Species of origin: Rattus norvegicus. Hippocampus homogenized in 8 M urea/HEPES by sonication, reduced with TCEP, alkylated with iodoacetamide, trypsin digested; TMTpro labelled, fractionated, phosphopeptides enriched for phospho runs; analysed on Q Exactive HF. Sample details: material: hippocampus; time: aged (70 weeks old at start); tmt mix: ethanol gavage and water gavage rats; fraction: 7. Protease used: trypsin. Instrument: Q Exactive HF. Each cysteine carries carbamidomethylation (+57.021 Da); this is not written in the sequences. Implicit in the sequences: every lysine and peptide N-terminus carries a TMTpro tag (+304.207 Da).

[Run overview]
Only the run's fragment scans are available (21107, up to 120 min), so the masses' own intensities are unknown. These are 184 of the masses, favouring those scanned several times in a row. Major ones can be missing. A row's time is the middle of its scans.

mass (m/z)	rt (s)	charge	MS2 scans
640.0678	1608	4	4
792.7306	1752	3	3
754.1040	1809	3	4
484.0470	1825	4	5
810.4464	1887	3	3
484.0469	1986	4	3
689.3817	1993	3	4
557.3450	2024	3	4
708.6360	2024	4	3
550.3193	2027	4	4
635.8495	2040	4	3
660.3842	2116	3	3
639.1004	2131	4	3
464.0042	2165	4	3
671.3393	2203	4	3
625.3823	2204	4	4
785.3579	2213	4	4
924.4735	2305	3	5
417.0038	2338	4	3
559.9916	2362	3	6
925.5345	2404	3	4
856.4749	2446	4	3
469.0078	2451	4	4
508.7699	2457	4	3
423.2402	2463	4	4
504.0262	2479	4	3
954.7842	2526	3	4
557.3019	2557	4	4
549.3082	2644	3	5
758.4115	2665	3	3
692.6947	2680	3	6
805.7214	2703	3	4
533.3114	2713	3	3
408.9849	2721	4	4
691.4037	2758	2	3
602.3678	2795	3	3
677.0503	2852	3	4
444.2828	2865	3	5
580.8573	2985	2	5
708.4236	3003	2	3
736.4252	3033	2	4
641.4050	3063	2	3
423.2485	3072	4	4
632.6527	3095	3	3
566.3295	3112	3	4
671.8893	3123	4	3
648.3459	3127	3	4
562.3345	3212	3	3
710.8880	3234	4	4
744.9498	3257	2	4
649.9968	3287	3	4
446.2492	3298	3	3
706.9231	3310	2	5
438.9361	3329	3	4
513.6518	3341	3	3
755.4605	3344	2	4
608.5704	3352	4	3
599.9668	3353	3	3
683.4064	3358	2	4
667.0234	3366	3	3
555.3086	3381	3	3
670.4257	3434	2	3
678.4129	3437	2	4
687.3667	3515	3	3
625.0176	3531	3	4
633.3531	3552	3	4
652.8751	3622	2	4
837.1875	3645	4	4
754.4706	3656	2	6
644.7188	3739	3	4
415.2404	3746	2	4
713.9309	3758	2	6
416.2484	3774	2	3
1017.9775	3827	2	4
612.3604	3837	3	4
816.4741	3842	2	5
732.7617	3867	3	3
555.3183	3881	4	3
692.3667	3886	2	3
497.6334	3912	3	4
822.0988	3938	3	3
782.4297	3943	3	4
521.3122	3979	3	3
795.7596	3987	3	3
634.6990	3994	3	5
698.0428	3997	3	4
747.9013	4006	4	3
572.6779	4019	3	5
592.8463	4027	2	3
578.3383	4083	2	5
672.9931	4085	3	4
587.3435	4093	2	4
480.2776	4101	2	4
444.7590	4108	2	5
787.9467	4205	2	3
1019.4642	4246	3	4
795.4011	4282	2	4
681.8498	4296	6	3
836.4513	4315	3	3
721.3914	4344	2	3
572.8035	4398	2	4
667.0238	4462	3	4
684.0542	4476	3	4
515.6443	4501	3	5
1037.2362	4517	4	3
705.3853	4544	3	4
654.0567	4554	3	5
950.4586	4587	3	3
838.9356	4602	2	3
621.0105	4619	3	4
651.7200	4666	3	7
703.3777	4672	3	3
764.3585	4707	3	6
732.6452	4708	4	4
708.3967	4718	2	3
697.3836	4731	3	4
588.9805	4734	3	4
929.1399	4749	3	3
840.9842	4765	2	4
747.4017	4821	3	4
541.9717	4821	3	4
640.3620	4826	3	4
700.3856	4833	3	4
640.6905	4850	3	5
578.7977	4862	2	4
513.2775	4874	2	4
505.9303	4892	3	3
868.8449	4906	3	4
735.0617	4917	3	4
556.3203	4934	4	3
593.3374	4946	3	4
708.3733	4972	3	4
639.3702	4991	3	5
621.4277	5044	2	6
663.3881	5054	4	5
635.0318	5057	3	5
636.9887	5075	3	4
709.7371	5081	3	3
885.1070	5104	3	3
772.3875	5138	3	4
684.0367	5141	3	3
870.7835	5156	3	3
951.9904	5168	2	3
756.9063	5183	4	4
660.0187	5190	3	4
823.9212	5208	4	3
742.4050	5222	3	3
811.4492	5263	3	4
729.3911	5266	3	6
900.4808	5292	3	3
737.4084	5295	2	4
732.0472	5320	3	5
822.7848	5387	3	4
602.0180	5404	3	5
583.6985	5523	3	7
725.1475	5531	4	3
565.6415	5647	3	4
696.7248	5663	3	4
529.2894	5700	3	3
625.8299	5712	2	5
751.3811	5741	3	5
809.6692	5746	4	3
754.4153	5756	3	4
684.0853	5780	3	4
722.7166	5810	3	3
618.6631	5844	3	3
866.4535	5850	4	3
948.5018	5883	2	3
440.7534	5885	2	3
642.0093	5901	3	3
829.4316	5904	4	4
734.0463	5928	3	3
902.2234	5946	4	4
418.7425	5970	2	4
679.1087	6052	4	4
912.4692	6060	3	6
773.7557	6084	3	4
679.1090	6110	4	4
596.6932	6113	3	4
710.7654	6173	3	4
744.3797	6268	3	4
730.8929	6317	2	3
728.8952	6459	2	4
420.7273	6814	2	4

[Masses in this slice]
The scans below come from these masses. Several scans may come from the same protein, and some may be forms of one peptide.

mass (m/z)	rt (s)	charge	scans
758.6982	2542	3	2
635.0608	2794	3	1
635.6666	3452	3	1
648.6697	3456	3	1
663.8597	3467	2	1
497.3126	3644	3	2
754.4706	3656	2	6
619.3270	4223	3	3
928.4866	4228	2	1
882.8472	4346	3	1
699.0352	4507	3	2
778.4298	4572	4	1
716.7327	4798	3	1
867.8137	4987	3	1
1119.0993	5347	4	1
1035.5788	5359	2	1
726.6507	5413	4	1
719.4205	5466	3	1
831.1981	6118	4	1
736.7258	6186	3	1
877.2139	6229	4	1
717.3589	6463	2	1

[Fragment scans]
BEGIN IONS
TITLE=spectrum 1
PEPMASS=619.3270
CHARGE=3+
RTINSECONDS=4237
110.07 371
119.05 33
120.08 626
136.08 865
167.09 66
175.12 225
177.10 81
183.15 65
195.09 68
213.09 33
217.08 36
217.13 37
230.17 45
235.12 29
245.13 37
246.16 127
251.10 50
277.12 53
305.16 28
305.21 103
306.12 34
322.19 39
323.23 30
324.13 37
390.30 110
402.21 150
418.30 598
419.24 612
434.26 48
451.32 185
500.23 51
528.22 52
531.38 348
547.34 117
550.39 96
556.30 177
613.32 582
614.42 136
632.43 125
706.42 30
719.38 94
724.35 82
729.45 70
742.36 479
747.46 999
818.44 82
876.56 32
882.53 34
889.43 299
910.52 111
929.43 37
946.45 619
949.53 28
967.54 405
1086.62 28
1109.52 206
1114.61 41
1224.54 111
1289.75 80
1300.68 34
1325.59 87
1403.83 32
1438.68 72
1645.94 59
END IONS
Ranked matches:
- ILTDYGFEGHPFR (0.99)
Assignments:
110.07 → H immonium
120.08 → F immonium
136.08 → Y immonium
167.09 → internal GH-CO
175.12 → y1
195.09 → internal GH
217.08 → internal TD
217.13 → internal PF-CO
235.12 → internal HP
245.13 → internal PF
277.12 → internal FE
305.16 → y2-NH3
305.21 → cleaved tag
306.12 → internal EGH-H2O
322.19 → y2
324.13 → internal EGH
390.30 → a1
402.21 → y3-NH3
418.30 → b1
419.24 → y3
531.38 → b2
556.30 → y4
613.32 → y5
614.42 → b3-H2O
632.43 → b3
719.38 → b10^2+
724.35 → y6-H2O
729.45 → b4-H2O
742.36 → y6
747.46 → b4
882.53 → a5
889.43 → y7
910.52 → b5
929.43 → y8-NH3
946.45 → y8
949.53 → b6-H2O
967.54 → b6
1086.62 → a7
1109.52 → y9
1114.61 → b7
1224.54 → y10
1300.68 → b9
1325.59 → y11
1438.68 → y12

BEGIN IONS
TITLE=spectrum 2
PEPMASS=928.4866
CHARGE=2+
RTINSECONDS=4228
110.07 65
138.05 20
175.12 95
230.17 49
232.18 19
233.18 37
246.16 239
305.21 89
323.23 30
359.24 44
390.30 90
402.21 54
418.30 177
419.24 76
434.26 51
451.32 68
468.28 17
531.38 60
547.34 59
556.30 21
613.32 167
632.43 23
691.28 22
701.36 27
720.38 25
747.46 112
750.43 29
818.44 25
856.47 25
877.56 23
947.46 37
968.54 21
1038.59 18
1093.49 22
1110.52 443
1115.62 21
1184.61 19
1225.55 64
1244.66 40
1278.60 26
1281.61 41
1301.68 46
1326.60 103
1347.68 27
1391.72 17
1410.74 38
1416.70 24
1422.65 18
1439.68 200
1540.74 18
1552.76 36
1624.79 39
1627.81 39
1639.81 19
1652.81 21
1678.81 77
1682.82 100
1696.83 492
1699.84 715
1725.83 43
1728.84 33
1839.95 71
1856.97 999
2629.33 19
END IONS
The same neutral mass as scan 1, in a different charge state and at about the same time. Recurring here: scan 1's b1, b2, b3, b4, y1, y3, y4 and y5.
Ranked matches:
- ILTDYGFEGHPFR (0.99)
Assignments:
110.07 → H immonium
175.12 → y1
305.21 → cleaved tag
390.30 → a1
402.21 → y3-NH3
418.30 → b1
419.24 → y3
531.38 → b2
556.30 → y4
613.32 → y5
632.43 → b3
747.46 → b4

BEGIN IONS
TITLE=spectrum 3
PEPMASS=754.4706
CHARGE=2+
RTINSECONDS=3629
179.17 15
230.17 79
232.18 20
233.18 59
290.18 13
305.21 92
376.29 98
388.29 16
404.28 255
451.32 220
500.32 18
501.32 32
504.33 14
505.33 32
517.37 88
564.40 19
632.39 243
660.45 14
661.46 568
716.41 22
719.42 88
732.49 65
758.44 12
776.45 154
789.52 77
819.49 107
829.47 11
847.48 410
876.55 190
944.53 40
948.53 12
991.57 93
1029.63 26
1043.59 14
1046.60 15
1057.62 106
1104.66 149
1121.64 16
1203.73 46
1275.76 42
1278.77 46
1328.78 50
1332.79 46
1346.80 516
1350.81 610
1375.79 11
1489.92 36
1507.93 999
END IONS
Ranked matches:
- VLDSGAPIK (0.99)
Assignments:
305.21 → cleaved tag
376.29 → a1
404.28 → b1
451.32 → y1
517.37 → b2
564.40 → y2
632.39 → b3
661.46 → y3
719.42 → b4
732.49 → y4
758.44 → b5-H2O
776.45 → b5
789.52 → y5
819.49 → a6
829.47 → b6-H2O
847.48 → b6
876.55 → y6
944.53 → b7
991.57 → y7
1029.63 → a8
1057.62 → b8
1104.66 → y8
1507.93 → precursor

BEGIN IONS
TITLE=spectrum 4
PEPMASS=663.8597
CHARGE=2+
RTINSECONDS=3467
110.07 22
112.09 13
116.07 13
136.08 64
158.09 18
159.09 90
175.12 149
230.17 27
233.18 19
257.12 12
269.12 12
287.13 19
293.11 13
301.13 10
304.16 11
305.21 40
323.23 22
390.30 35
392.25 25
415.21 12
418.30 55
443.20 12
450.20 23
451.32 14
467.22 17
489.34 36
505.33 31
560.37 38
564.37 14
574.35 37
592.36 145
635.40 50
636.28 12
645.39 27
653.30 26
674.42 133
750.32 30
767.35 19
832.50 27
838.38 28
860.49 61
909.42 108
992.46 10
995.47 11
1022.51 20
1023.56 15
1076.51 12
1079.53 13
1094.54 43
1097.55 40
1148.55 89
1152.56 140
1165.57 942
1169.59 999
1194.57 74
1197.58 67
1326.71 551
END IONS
Ranked matches:
- IAANWYER (0.99)
Assignments:
112.09 → R-NH3 immonium
136.08 → Y immonium
158.09 → y1-NH3
159.09 → W immonium
175.12 → y1
257.12 → internal AAN
287.13 → y2-NH3
304.16 → y2
305.21 → cleaved tag
390.30 → a1
418.30 → b1
443.20 → internal AANW
450.20 → y3-NH3
467.22 → y3
489.34 → b2
560.37 → b3
636.28 → y4-NH3
653.30 → y4
674.42 → b4
750.32 → y5-NH3
767.35 → y5
832.50 → a5
838.38 → y6
860.49 → b5
909.42 → y7
1023.56 → b6
1326.71 → precursor

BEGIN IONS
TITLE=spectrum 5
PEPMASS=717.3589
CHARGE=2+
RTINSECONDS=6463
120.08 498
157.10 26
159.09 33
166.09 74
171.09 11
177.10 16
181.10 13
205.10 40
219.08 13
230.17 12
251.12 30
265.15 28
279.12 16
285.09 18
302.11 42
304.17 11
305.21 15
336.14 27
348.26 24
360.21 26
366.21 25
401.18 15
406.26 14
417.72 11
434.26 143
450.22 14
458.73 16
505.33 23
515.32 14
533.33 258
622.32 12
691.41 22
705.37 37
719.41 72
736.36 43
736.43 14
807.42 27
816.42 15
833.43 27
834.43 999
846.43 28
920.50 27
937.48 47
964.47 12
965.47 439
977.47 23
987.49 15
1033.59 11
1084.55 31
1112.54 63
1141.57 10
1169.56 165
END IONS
Ranked matches:
- EVWDMFGVF (0.99)
Assignments:
120.08 → F immonium
157.10 → internal GV
159.09 → W immonium
166.09 → y1
177.10 → internal FG-CO
205.10 → internal FG
251.12 → internal MF-CO
265.15 → y2
279.12 → internal MF
302.11 → internal WD
304.17 → y3-H2O
305.21 → cleaved tag
336.14 → internal MFG
401.18 → internal VWD
406.26 → a1
434.26 → b1
505.33 → a2
515.32 → b2-H2O
533.33 → b2
691.41 → a3
719.41 → b3
816.42 → b4-H2O
834.43 → b4
937.48 → a5
965.47 → b5
1084.55 → a6
1112.54 → b6
1141.57 → a7
1169.56 → b7

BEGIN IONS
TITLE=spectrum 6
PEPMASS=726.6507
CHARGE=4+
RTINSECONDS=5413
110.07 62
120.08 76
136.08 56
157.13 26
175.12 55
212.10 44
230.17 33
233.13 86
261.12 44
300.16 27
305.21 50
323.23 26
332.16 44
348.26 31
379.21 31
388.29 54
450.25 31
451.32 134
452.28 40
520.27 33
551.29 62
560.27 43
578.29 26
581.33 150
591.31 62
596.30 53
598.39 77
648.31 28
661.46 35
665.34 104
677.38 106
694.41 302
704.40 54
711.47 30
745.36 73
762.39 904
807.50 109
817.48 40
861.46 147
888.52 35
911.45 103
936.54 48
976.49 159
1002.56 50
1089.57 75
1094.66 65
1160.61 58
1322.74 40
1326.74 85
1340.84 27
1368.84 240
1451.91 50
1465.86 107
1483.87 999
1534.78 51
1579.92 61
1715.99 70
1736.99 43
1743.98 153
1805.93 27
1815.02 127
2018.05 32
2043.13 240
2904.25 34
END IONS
Ranked matches:
- FELLEKDPYALDVPNTAFGR (0.99)
Assignments:
120.08 → F immonium
136.08 → Y immonium
175.12 → y1
212.10 → internal PN
233.13 → internal PY-CO
261.12 → internal PY
300.16 → internal ALD
305.21 → cleaved tag
332.16 → internal PYA
379.21 → y3
450.25 → y4
452.28 → b1
551.29 → y5
560.27 → internal PYALD
581.33 → b2
648.31 → y6-NH3
665.34 → y6
677.38 → internal EKD
694.41 → b3
745.36 → y7-NH3
762.39 → y7
807.50 → b4
861.46 → y8
936.54 → b5
976.49 → y9
1089.57 → y10
1160.61 → y11
1340.84 → a6
1368.84 → b6
1465.86 → b7-H2O
1483.87 → b7
1715.99 → a9
1743.98 → b9
1815.02 → b10
2043.13 → b12

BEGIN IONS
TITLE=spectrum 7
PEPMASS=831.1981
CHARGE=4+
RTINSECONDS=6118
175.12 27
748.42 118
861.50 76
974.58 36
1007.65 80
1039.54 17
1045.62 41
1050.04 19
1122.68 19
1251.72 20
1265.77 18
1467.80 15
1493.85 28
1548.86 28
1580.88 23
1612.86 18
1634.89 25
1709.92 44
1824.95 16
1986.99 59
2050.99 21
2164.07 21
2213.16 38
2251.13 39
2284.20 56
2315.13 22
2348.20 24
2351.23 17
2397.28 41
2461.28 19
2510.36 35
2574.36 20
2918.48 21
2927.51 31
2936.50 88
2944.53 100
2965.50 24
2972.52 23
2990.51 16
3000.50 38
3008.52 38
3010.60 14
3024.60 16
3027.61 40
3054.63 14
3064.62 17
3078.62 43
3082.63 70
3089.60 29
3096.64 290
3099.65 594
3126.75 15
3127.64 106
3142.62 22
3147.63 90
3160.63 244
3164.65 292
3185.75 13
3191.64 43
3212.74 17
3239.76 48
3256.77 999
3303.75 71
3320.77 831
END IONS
Ranked matches:
- SLQDIIAILGM[+15.9949]DELSEEDKLTVSR with a sodium ion in place of a proton (+21.982 Da) (unlocalised) (0.90)
Assignments:
175.12 → y1
748.42 → b4
861.50 → b5
974.58 → b6
1007.65 → y6
1045.62 → b7
1122.68 → y7
1251.72 → y8
1467.80 → y10
1548.86 → b12-CH4SO
1580.88 → y11
1612.86 → b12
1709.92 → y12
1986.99 → y15-CH4SO
2050.99 → y15
2164.07 → y16
2213.16 → y17-CH4SO
2251.13 → b18-CH4SO
2284.20 → y18-CH4SO
2315.13 → b18
2348.20 → y18
2397.28 → y19-CH4SO
2461.28 → y19
2510.36 → y20-CH4SO
2574.36 → y20
2944.53 → b21-NH3

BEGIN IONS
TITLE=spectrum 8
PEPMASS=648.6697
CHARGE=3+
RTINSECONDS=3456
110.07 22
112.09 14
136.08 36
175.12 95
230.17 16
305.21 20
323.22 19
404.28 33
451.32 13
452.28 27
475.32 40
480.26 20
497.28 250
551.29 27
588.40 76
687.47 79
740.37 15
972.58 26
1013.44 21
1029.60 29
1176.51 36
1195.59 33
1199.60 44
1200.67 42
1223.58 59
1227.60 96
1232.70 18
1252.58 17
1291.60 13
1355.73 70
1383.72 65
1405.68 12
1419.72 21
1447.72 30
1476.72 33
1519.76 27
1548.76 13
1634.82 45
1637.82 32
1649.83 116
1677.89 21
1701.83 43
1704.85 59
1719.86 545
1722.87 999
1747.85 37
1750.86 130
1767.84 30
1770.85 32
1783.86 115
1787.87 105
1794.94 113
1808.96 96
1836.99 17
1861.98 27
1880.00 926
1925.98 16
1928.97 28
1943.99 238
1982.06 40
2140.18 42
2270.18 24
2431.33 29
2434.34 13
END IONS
Ranked matches:
- VALVYGQM[+15.9949]NEPPGAR plus a sodium ion in place of a proton (+21.982 Da), site not determined (0.40)
Assignments:
112.09 → R-NH3 immonium
136.08 → Y immonium
175.12 → y1
305.21 → cleaved tag
404.28 → b1
475.32 → b2
480.26 → y5-NH3
497.28 → y5
588.40 → b3
687.47 → b4
1232.70 → b9-CH4SO
1383.72 → b10-CH4SO
1405.68 → y13-CH4SO
1419.72 → a10
1447.72 → b10
1476.72 → y14-CH4SO
1943.99 → precursor

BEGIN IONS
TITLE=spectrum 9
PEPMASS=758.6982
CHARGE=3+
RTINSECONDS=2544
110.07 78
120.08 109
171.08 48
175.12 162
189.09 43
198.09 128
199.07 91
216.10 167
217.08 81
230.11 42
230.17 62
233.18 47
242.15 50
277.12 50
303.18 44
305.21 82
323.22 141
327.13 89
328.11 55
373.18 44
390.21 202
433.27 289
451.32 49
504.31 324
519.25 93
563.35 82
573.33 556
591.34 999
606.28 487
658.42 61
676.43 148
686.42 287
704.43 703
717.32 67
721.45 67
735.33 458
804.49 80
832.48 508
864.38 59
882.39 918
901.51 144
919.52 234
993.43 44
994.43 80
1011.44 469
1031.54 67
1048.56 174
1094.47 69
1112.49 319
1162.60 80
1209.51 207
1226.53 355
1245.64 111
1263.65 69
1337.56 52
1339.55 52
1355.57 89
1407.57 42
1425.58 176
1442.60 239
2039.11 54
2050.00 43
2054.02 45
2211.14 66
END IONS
Ranked matches:
- QASLQSENTEFESESQR (0.99)
Assignments:
120.08 → F immonium
175.12 → y1
189.09 → internal SE-CO
198.09 → internal QS-H2O
199.07 → internal SE-H2O
216.10 → internal QS
217.08 → internal SE
242.15 → internal LQ
277.12 → internal EF
303.18 → y2
305.21 → cleaved tag
373.18 → y3-NH3
390.21 → y3
433.27 → b1
504.31 → b2
519.25 → y4
563.35 → a3
573.33 → b3-H2O
591.34 → b3
606.28 → y5
676.43 → a4
686.42 → b4-H2O
704.43 → b4
717.32 → y6-H2O
735.33 → y6
804.49 → a5
832.48 → b5
864.38 → y7-H2O
882.39 → y7
901.51 → b6-H2O
919.52 → b6
993.43 → y8-H2O
1011.44 → y8
1031.54 → b7-NH3
1048.56 → b7
1094.47 → y9-H2O
1112.49 → y9
1162.60 → b8
1209.51 → y10-NH3
1226.53 → y10
1245.64 → b9-H2O
1263.65 → b9
1337.56 → y11-H2O
1355.57 → y11
1425.58 → y12-NH3
1442.60 → y12

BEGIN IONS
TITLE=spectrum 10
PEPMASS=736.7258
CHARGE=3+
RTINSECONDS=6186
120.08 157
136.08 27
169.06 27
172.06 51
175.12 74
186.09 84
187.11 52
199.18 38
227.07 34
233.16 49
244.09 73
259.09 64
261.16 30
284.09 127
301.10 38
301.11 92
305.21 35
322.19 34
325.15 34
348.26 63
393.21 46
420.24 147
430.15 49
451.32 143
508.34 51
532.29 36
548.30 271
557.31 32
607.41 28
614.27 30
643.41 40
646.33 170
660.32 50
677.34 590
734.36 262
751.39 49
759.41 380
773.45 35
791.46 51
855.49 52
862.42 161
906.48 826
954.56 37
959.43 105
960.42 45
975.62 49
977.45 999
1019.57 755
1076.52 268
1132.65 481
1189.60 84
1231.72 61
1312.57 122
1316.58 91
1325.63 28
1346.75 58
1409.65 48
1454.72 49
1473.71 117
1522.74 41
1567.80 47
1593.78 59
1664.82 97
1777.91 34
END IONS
Ranked matches:
- DQEGQDVLLFID[-18.0106]NIFR (0.90)
Assignments:
120.08 → F immonium
175.12 → y1
186.09 → internal GQ
233.16 → internal LF-CO
244.09 → internal QD
261.16 → internal LF
301.11 → internal GQD
305.21 → cleaved tag
322.19 → y2
325.15 → internal ID[-18.0106]N
420.24 → b1
532.29 → y4-NH3
548.30 → b2
646.33 → y5
660.32 → b3-NH3
677.34 → b3
734.36 → b4
759.41 → y6
862.42 → b5
906.48 → y7
959.43 → b6-H2O
960.42 → b6-NH3
977.45 → b6
1019.57 → y8
1076.52 → b7
1132.65 → y9
1189.60 → b8
1231.72 → y10
1346.75 → y11

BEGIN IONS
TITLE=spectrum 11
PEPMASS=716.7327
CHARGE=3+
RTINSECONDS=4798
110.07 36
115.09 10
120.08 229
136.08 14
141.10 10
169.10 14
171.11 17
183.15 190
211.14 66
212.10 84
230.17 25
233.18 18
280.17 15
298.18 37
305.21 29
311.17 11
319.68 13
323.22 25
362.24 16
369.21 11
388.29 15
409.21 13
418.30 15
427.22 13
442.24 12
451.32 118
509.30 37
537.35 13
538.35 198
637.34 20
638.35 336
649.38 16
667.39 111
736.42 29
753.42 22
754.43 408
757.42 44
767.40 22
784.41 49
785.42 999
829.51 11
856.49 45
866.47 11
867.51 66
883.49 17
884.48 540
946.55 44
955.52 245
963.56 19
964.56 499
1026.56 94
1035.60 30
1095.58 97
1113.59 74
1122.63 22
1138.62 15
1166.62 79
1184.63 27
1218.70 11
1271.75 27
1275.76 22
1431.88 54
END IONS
Ranked matches:
- GFEFVAASAPISESK (0.99)
Assignments:
120.08 → F immonium
141.10 → internal AP-CO
169.10 → internal AP
171.11 → internal VA
183.15 → internal PI-CO
211.14 → internal PI
280.17 → internal PIS-H2O
298.18 → internal PIS
305.21 → cleaved tag
362.24 → b1
369.21 → y4-NH3^2+
427.22 → internal PISE
451.32 → y1
509.30 → b2
538.35 → y2
638.35 → b3
649.38 → y3-H2O
667.39 → y3
736.42 → y4-H2O
754.43 → y4
757.42 → a4
767.40 → b4-H2O
785.42 → b4
856.49 → a5
866.47 → b5-H2O
867.51 → y5
884.48 → b5
946.55 → y6-H2O
955.52 → b6
964.56 → y6
1026.56 → b7
1035.60 → y7
1095.58 → b8-H2O
1113.59 → b8
1122.63 → y8
1166.62 → b9-H2O
1184.63 → b9

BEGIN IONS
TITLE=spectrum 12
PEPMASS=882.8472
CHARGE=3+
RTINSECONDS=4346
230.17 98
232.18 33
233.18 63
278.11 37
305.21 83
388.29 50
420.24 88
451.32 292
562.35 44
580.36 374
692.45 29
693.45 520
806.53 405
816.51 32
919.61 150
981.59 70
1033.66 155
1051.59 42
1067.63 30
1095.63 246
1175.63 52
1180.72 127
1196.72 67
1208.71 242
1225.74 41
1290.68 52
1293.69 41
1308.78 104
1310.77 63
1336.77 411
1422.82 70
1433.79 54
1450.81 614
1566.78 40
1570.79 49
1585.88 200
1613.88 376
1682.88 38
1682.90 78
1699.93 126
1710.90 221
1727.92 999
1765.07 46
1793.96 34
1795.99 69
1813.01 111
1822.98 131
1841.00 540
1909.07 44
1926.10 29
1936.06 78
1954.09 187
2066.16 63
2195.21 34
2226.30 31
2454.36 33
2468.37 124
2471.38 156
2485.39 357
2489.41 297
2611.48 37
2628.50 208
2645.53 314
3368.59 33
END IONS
Ranked matches:
- DKENLQNYNLLLEK (0.99)
Assignments:
278.11 → internal NY
305.21 → cleaved tag
420.24 → b1
451.32 → y1
562.35 → y2-H2O
580.36 → y2
693.45 → y3
806.53 → y4
919.61 → y5
981.59 → b3
1033.66 → y6
1067.63 → a4
1095.63 → b4
1180.72 → a5
1196.72 → y7
1208.71 → b5
1308.78 → a6
1310.77 → y8
1336.77 → b6
1422.82 → a7
1433.79 → b7-NH3
1450.81 → b7
1585.88 → a8
1613.88 → b8
1699.93 → a9
1710.90 → b9-NH3
1727.92 → b9
1813.01 → a10
1841.00 → b10
1926.10 → a11
1936.06 → b11-H2O
1954.09 → b11

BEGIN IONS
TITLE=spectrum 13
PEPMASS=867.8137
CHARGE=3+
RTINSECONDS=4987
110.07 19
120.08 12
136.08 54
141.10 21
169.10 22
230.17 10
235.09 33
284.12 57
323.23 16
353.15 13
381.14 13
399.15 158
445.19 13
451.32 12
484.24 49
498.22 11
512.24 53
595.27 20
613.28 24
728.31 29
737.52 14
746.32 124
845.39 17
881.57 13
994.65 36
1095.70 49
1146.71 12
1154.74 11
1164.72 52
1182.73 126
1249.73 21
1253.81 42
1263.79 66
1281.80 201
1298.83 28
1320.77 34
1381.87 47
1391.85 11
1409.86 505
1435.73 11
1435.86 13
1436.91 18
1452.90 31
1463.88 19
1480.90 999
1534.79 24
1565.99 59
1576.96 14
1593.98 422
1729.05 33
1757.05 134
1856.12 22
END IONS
Ranked matches:
- KGSITSVQAIYVPADDLTD (0.99)
Assignments:
136.08 → Y immonium
141.10 → internal PA-CO
169.10 → internal PA
235.09 → y2
284.12 → internal PAD
399.15 → internal PADD
445.19 → y4-H2O
512.24 → internal PADDL
613.28 → internal PADDLT
728.31 → y7-H2O
737.52 → b1
746.32 → y7
845.39 → y8
881.57 → b3
994.65 → b4
1095.70 → b5
1154.74 → a6
1164.72 → b6-H2O
1182.73 → b6
1253.81 → a7
1263.79 → b7-H2O
1281.80 → b7
1381.87 → a8
1391.85 → b8-H2O
1409.86 → b8
1452.90 → a9
1463.88 → b9-NH3
1480.90 → b9
1565.99 → a10
1576.96 → b10-NH3
1593.98 → b10
1729.05 → a11
1757.05 → b11
1856.12 → b12

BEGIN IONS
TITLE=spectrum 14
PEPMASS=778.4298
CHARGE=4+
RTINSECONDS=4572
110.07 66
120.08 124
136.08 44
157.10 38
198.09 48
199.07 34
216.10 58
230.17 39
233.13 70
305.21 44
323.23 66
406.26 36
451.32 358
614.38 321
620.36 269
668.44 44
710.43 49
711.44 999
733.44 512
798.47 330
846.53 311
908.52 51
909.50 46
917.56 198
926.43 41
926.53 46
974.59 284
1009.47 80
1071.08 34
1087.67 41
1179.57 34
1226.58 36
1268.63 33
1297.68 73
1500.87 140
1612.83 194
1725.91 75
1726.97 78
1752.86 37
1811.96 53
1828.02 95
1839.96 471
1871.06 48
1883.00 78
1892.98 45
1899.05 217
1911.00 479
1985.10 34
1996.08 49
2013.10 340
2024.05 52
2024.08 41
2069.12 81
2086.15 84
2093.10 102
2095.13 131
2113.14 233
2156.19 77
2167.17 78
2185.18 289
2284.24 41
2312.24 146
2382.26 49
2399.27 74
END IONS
Ranked matches:
- TVDLLAGLGAERPETANTAQSPYK (0.99)
Assignments:
136.08 → Y immonium
198.09 → internal NT-H2O
216.10 → internal NT
305.21 → cleaved tag
406.26 → b1
451.32 → y1
614.38 → y2
620.36 → b3
711.44 → y3
733.44 → b4
798.47 → y4
846.53 → b5
908.52 → y5-H2O
909.50 → y5-NH3
917.56 → b6
926.53 → y5
974.59 → b7
1087.67 → b8
1500.87 → b12
1726.97 → b14
1828.02 → b15
1871.06 → a16
1899.05 → b16
1985.10 → a17
1996.08 → b17-NH3
2013.10 → b17
2024.05 → y16
2167.17 → b19-H2O
2185.18 → b19
2382.26 → b21-H2O

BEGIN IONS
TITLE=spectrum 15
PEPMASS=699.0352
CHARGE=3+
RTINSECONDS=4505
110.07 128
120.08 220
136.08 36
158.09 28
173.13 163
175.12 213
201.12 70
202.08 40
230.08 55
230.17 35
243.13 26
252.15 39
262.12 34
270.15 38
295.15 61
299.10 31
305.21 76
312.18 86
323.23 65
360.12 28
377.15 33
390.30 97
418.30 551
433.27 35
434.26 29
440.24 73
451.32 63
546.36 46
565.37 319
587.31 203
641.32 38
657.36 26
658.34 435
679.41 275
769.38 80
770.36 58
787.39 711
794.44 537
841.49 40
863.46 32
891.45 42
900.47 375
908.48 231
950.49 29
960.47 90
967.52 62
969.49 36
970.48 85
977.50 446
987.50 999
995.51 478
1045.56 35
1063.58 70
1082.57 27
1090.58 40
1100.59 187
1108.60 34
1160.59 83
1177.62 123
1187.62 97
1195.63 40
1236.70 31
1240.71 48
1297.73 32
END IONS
Ranked matches:
- IFNDNSLSIEAFQHR (0.99)
Assignments:
110.07 → H immonium
120.08 → F immonium
158.09 → y1-NH3
173.13 → internal SL-CO
175.12 → y1
201.12 → internal SL
202.08 → internal NS
230.08 → internal ND
243.13 → internal IE
262.12 → internal FN
295.15 → y2-NH3
305.21 → cleaved tag
312.18 → y2
377.15 → internal FND
390.30 → a1
418.30 → b1
440.24 → y3
565.37 → b2
587.31 → y4
641.32 → y5-NH3
658.34 → y5
679.41 → b3
769.38 → y6-H2O
770.36 → y6-NH3
787.39 → y6
794.44 → b4
891.45 → b5-NH3
900.47 → y7
908.48 → b5
967.52 → a6
969.49 → y8-H2O
970.48 → y8-NH3
977.50 → b6-H2O
987.50 → y8
995.51 → b6
1090.58 → b7-H2O
1100.59 → y9
1108.60 → b7
1177.62 → b8-H2O
1187.62 → y10
1195.63 → b8

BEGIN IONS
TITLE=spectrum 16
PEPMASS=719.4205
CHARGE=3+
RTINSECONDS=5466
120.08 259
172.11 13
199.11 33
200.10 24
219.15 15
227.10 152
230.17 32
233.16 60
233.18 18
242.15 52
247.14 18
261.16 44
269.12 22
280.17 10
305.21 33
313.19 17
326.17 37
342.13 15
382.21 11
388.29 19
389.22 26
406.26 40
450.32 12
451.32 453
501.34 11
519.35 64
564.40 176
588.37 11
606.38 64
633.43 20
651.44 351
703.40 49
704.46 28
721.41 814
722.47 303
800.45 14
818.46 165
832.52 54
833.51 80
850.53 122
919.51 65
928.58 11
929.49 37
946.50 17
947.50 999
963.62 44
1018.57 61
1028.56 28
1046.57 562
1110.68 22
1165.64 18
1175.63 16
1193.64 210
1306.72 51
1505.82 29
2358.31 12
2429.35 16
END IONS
Ranked matches:
- TISDPEVFLQASLK (0.99)
Assignments:
120.08 → F immonium
172.11 → internal QA-CO
199.11 → internal PE-CO
200.10 → internal QA
219.15 → internal VF-CO
227.10 → internal PE
233.16 → internal FL-CO
242.15 → internal LQ
247.14 → internal VF
261.16 → internal FL
305.21 → cleaved tag
313.19 → internal LQA
326.17 → internal PEV
342.13 → internal DPE
389.22 → internal FLQ
406.26 → b1
451.32 → y1
501.34 → b2-H2O
519.35 → b2
564.40 → y2
588.37 → b3-H2O
606.38 → b3
633.43 → y3-H2O
651.44 → y3
703.40 → b4-H2O
704.46 → y4-H2O
721.41 → b4
722.47 → y4
800.45 → b5-H2O
818.46 → b5
832.52 → y5-H2O
833.51 → y5-NH3
850.53 → y5
919.51 → a6
929.49 → b6-H2O
947.50 → b6
963.62 → y6
1018.57 → a7
1028.56 → b7-H2O
1046.57 → b7
1110.68 → y7
1165.64 → a8
1175.63 → b8-H2O
1193.64 → b8
1306.72 → b9
1505.82 → b11

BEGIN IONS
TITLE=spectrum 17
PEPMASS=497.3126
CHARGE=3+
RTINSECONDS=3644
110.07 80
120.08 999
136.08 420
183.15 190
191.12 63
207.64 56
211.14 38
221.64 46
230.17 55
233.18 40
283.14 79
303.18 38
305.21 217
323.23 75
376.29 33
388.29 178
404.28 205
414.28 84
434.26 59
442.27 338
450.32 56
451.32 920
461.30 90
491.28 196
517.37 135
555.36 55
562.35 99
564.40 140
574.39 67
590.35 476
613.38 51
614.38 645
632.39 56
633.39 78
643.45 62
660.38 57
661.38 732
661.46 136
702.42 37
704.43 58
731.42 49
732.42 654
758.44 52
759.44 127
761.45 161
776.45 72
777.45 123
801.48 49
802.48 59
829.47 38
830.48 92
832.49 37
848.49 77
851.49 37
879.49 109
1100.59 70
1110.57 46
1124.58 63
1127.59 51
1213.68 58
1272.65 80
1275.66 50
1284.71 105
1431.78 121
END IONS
Ranked matches: no peptide assigned

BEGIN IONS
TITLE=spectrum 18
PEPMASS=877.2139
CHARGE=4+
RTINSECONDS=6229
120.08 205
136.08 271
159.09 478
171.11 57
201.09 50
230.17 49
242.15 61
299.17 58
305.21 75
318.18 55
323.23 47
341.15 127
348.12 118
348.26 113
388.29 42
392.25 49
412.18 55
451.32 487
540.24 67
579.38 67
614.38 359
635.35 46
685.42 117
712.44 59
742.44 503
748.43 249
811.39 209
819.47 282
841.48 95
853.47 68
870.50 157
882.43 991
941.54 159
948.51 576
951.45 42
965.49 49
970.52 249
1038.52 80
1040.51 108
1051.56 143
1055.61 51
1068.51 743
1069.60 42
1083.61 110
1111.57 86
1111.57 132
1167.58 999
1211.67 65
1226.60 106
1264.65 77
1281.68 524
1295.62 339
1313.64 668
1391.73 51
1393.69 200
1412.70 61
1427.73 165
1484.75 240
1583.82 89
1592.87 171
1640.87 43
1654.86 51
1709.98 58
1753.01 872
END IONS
Ranked matches:
- DNYNAWVFIGVAAAELGQPDQAQGAYK selected as M+1 (0.90)
Assignments:
120.08 → F immonium
136.08 → Y immonium
159.09 → W immonium
171.11 → internal IG
201.09 → internal AE
242.15 → internal VAA
299.17 → internal LGQ
305.21 → cleaved tag
318.18 → internal FIG
341.15 → internal QPD
392.25 → a1
412.18 → internal PDQA
451.32 → y1
540.24 → internal PDQAQ
614.38 → y2
685.42 → y3
742.44 → y4
811.39 → b4
853.47 → y5-NH3
870.50 → y5
882.43 → b5
941.54 → y6
1040.51 → a6
1068.51 → b6
1069.60 → y7
1167.58 → b7
1264.65 → y9-NH3
1281.68 → y9
1391.73 → y10-H2O
1427.73 → b9
1484.75 → b10
1583.82 → b11
1654.86 → b12

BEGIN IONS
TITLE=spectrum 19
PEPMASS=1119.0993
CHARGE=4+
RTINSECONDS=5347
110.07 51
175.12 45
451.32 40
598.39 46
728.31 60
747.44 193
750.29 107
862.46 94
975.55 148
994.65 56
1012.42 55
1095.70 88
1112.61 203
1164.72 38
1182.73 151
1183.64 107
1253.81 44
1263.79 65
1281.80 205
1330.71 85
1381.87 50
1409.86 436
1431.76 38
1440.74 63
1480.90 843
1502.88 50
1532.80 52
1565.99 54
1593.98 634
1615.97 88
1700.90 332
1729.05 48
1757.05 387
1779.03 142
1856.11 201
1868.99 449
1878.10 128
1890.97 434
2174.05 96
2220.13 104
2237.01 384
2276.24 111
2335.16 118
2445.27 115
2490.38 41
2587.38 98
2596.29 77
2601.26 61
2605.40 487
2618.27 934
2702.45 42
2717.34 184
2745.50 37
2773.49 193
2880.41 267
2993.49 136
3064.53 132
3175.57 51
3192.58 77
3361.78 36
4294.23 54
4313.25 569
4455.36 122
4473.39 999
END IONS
Relative to scan 13, the neutral mass is about 1871.95 Da heavier. Recurring here: scan 13's b5, b6, b7, b8, b9, b10, b11 and b12. Shifted by that mass: that scan's y7 to 2618.27 (y25 here), y8 to 2717.34 (y26 here).
Ranked matches:
- KGSITSVQAIYVPADDLTDPAPATTFAHLDATTVLSR with a sodium ion in place of a proton (+21.982 Da) (unlocalised) (0.90)
Assignments:
110.07 → H immonium
175.12 → y1
747.44 → y7
862.46 → y8
975.55 → y9
994.65 → b4
1095.70 → b5
1112.61 → y10
1164.72 → b6-H2O
1182.73 → b6
1183.64 → y11
1253.81 → a7
1263.79 → b7-H2O
1281.80 → b7
1330.71 → y12
1381.87 → a8
1409.86 → b8
1431.76 → y13
1480.90 → b9
1532.80 → y14
1565.99 → a10
1593.98 → b10
1700.90 → y16
1729.05 → a11
1757.05 → b11
1856.11 → b12
1868.99 → y18
1890.97 → b31-NH3^2+
2276.24 → b16
2490.38 → b18
2587.38 → b19-H2O
2601.26 → y25-NH3
2605.40 → b19
2618.27 → y25
2702.45 → b20
2717.34 → y26
2745.50 → a21
2773.49 → b21
2880.41 → y27
2993.49 → y28
3064.53 → y29
3175.57 → y30-NH3
3192.58 → y30
3361.78 → b27
4473.39 → precursor

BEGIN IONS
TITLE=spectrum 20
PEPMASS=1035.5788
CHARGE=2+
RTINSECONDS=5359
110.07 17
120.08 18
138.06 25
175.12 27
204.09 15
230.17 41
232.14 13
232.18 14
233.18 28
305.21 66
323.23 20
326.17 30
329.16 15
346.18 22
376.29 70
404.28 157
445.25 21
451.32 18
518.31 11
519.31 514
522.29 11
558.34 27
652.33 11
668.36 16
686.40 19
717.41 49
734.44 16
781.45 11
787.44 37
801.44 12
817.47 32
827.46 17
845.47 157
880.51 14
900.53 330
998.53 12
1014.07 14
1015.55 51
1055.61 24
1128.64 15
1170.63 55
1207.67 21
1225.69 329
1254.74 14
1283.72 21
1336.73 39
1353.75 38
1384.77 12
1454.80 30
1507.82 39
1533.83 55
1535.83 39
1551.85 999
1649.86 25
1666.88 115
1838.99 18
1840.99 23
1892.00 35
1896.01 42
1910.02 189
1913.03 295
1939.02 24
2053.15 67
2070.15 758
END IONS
Ranked matches:
- VDPTQPIDLTQLVNGR (0.99)
Assignments:
175.12 → y1
232.14 → y2
305.21 → cleaved tag
326.17 → internal PID
329.16 → y3-NH3
346.18 → y3
376.29 → a1
404.28 → b1
445.25 → y4
519.31 → b2
558.34 → y5
652.33 → internal PTQPID
668.36 → internal PIDLTQ
686.40 → y6
717.41 → b4
787.44 → y7
817.47 → a5
827.46 → b5-H2O
845.47 → b5
900.53 → y8
998.53 → y9-NH3
1015.55 → y9
1055.61 → b7
1128.64 → y10
1170.63 → b8
1207.67 → y11-H2O
1225.69 → y11
1283.72 → b9
1336.73 → y12-NH3
1353.75 → y12
1384.77 → b10
1454.80 → y13
1533.83 → y14-H2O
1551.85 → y14
1649.86 → y15-NH3
1666.88 → y15
2070.15 → precursor

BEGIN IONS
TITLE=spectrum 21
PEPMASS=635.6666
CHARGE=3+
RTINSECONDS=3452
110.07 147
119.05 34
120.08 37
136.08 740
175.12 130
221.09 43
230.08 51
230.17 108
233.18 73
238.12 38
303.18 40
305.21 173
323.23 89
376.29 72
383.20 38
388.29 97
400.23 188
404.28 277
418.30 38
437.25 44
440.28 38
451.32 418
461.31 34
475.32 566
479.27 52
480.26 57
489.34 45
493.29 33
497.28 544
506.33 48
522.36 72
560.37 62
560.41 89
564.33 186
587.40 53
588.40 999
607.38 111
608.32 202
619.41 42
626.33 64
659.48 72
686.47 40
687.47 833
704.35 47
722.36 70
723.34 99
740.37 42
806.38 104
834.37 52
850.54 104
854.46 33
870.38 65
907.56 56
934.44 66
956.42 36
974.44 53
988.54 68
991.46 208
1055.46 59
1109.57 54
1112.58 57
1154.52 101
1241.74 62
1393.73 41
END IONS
Ranked matches:
- VALVYGQ[-17.0265]M[+15.9949]NEPPGAR (0.70)
- VALVYGQM[+15.9949]N[-17.0265]EPPGAR (0.05)
The peaks do not settle the modification site.
Assignments for the first candidate:
136.08 → Y immonium
175.12 → y1
221.09 → internal YG
303.18 → y3
305.21 → cleaved tag
376.29 → a1
383.20 → y4-NH3
400.23 → y4
404.28 → b1
475.32 → b2
480.26 → y5-NH3
497.28 → y5
560.41 → a3
588.40 → b3
608.32 → y6-H2O
626.33 → y6
659.48 → a4
687.47 → b4
722.36 → y7-H2O
723.34 → y7-NH3
740.37 → y7
850.54 → b5
870.38 → y8-NH3
907.56 → b6
934.44 → y9-CH4SO
991.46 → y10-CH4SO
1055.46 → y10
1154.52 → y11-CH4SO

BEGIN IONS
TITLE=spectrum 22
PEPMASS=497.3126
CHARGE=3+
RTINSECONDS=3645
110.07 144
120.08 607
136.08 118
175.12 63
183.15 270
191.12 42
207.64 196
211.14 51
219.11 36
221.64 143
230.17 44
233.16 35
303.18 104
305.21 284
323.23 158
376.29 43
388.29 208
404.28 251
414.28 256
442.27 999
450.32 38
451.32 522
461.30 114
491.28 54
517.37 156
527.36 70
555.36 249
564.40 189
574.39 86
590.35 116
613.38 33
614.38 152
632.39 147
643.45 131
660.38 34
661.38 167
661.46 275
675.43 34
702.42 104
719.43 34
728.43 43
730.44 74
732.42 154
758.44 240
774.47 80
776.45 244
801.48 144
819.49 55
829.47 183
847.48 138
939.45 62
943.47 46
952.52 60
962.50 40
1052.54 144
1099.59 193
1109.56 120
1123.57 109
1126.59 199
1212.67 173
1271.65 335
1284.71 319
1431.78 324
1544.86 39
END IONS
Ranked matches: no confident match

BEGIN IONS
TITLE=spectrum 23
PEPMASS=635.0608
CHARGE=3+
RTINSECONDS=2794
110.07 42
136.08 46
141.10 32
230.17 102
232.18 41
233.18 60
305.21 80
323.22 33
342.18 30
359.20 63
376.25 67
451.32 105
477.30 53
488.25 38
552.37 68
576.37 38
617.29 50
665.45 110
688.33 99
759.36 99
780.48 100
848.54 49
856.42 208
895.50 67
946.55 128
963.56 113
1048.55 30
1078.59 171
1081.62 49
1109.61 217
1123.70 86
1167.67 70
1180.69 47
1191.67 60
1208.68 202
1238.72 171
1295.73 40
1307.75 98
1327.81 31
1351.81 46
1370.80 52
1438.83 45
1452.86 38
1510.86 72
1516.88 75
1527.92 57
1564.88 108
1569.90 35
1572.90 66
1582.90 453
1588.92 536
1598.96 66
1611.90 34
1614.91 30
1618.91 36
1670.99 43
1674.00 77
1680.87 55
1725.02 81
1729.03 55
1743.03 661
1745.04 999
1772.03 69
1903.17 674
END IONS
Ranked matches:
- ATVKDDLTK (0.90)
Assignments:
305.21 → cleaved tag
376.25 → b1
451.32 → y1
477.30 → b2
552.37 → y2
576.37 → b3
665.45 → y3
780.48 → y4
895.50 → y5
1123.70 → b5
1238.72 → b6
1327.81 → y6
1351.81 → b7
1452.86 → b8
1527.92 → y8
1903.17 → precursor

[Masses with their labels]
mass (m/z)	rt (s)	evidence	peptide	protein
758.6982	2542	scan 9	QASLQSENTEFESESQR	Mia2
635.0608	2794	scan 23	ATVKDDLTK	Trappc10
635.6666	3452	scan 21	VALVYGQ[-17.0265]M[+15.9949]NEPPGAR (uncertain)	Atp5f1b, if the peptide is right
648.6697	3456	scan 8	VALVYGQM[+15.9949]NEPPGAR, carrying a sodium ion in place of a proton (+21.982 Da) at an undetermined site (only a guess)	Atp5f1b, if the peptide is right
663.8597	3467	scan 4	IAANWYER	Ndufs3
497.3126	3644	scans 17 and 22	not assigned	-
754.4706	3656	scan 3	VLDSGAPIK	Atp5f1b
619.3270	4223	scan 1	ILTDYGFEGHPFR	Ndufs3
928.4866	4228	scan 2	ILTDYGFEGHPFR	Ndufs3
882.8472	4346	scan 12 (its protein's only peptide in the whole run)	DKENLQNYNLLLEK	Skic3 (rests on one peptide)
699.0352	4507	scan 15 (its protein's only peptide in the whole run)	IFNDNSLSIEAFQHR	Stat6 (rests on one peptide)
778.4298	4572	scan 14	TVDLLAGLGAERPETANTAQSPYK	Trappc10
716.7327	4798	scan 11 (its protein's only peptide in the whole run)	GFEFVAASAPISESK	Son (rests on one peptide)
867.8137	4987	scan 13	KGSITSVQAIYVPADDLTD	Atp5f1b
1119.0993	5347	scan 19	KGSITSVQAIYVPADDLTDPAPATTFAHLDATTVLSR with a sodium ion in place of a proton (+21.982 Da); the site is not settled	Atp5f1b
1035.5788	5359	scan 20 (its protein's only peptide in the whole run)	VDPTQPIDLTQLVNGR	Mrpl15 (rests on one peptide)
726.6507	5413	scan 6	FELLEKDPYALDVPNTAFGR	Mia2
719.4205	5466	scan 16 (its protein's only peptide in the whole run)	TISDPEVFLQASLK	Arhgef7 (rests on one peptide)
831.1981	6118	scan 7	SLQDIIAILGM[+15.9949]DELSEEDKLTVSR + a sodium ion in place of a proton (+21.982 Da) (site open)	Atp5f1b
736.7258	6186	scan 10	DQEGQDVLLFID[-18.0106]NIFR	Atp5f1b
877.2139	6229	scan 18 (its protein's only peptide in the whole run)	DNYNAWVFIGVAAAELGQPDQAQGAYK selected as M+1	Skic3 (rests on one peptide)
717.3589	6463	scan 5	EVWDMFGVF	Ndufs3

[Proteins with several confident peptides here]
- Scans 1, 2, 4 and 5: 3 peptides of NADH dehydrogenase [ubiquinone] iron-sulfur protein 3, mitochondrial (Ndufs3, D3ZG43). These scans cover residues 242-258 and 268-280 of its 345 residues.
- Scans 3, 7, 10, 13 and 19: 5 peptides of ATP synthase F(1) complex catalytic subunit beta, mitochondrial (Atp5f1b, P10719). These scans cover residues 125-133, 295-310, 351-387 and 433-456 of its 529 residues. Scans 8 and 21 may belong here too.
- Scans 6 and 9: 2 peptides of Melanoma inhibitory activity protein 2 (Mia2, A0A8I5ZSK4). These scans cover residues 965-981 and 1099-1118 of its 1405 residues.
- Scans 12 and 18: 2 peptides of SKI3 subunit of superkiller complex (Skic3, D3ZL50). These scans cover residues 38-64 and 1312-1325 of its 1563 residues.
- Scans 14 and 23: 2 peptides of Trafficking protein particle complex subunit 10 (Trappc10, F1MAQ4). These scans cover residues 102-110 and 419-442 of its 1259 residues.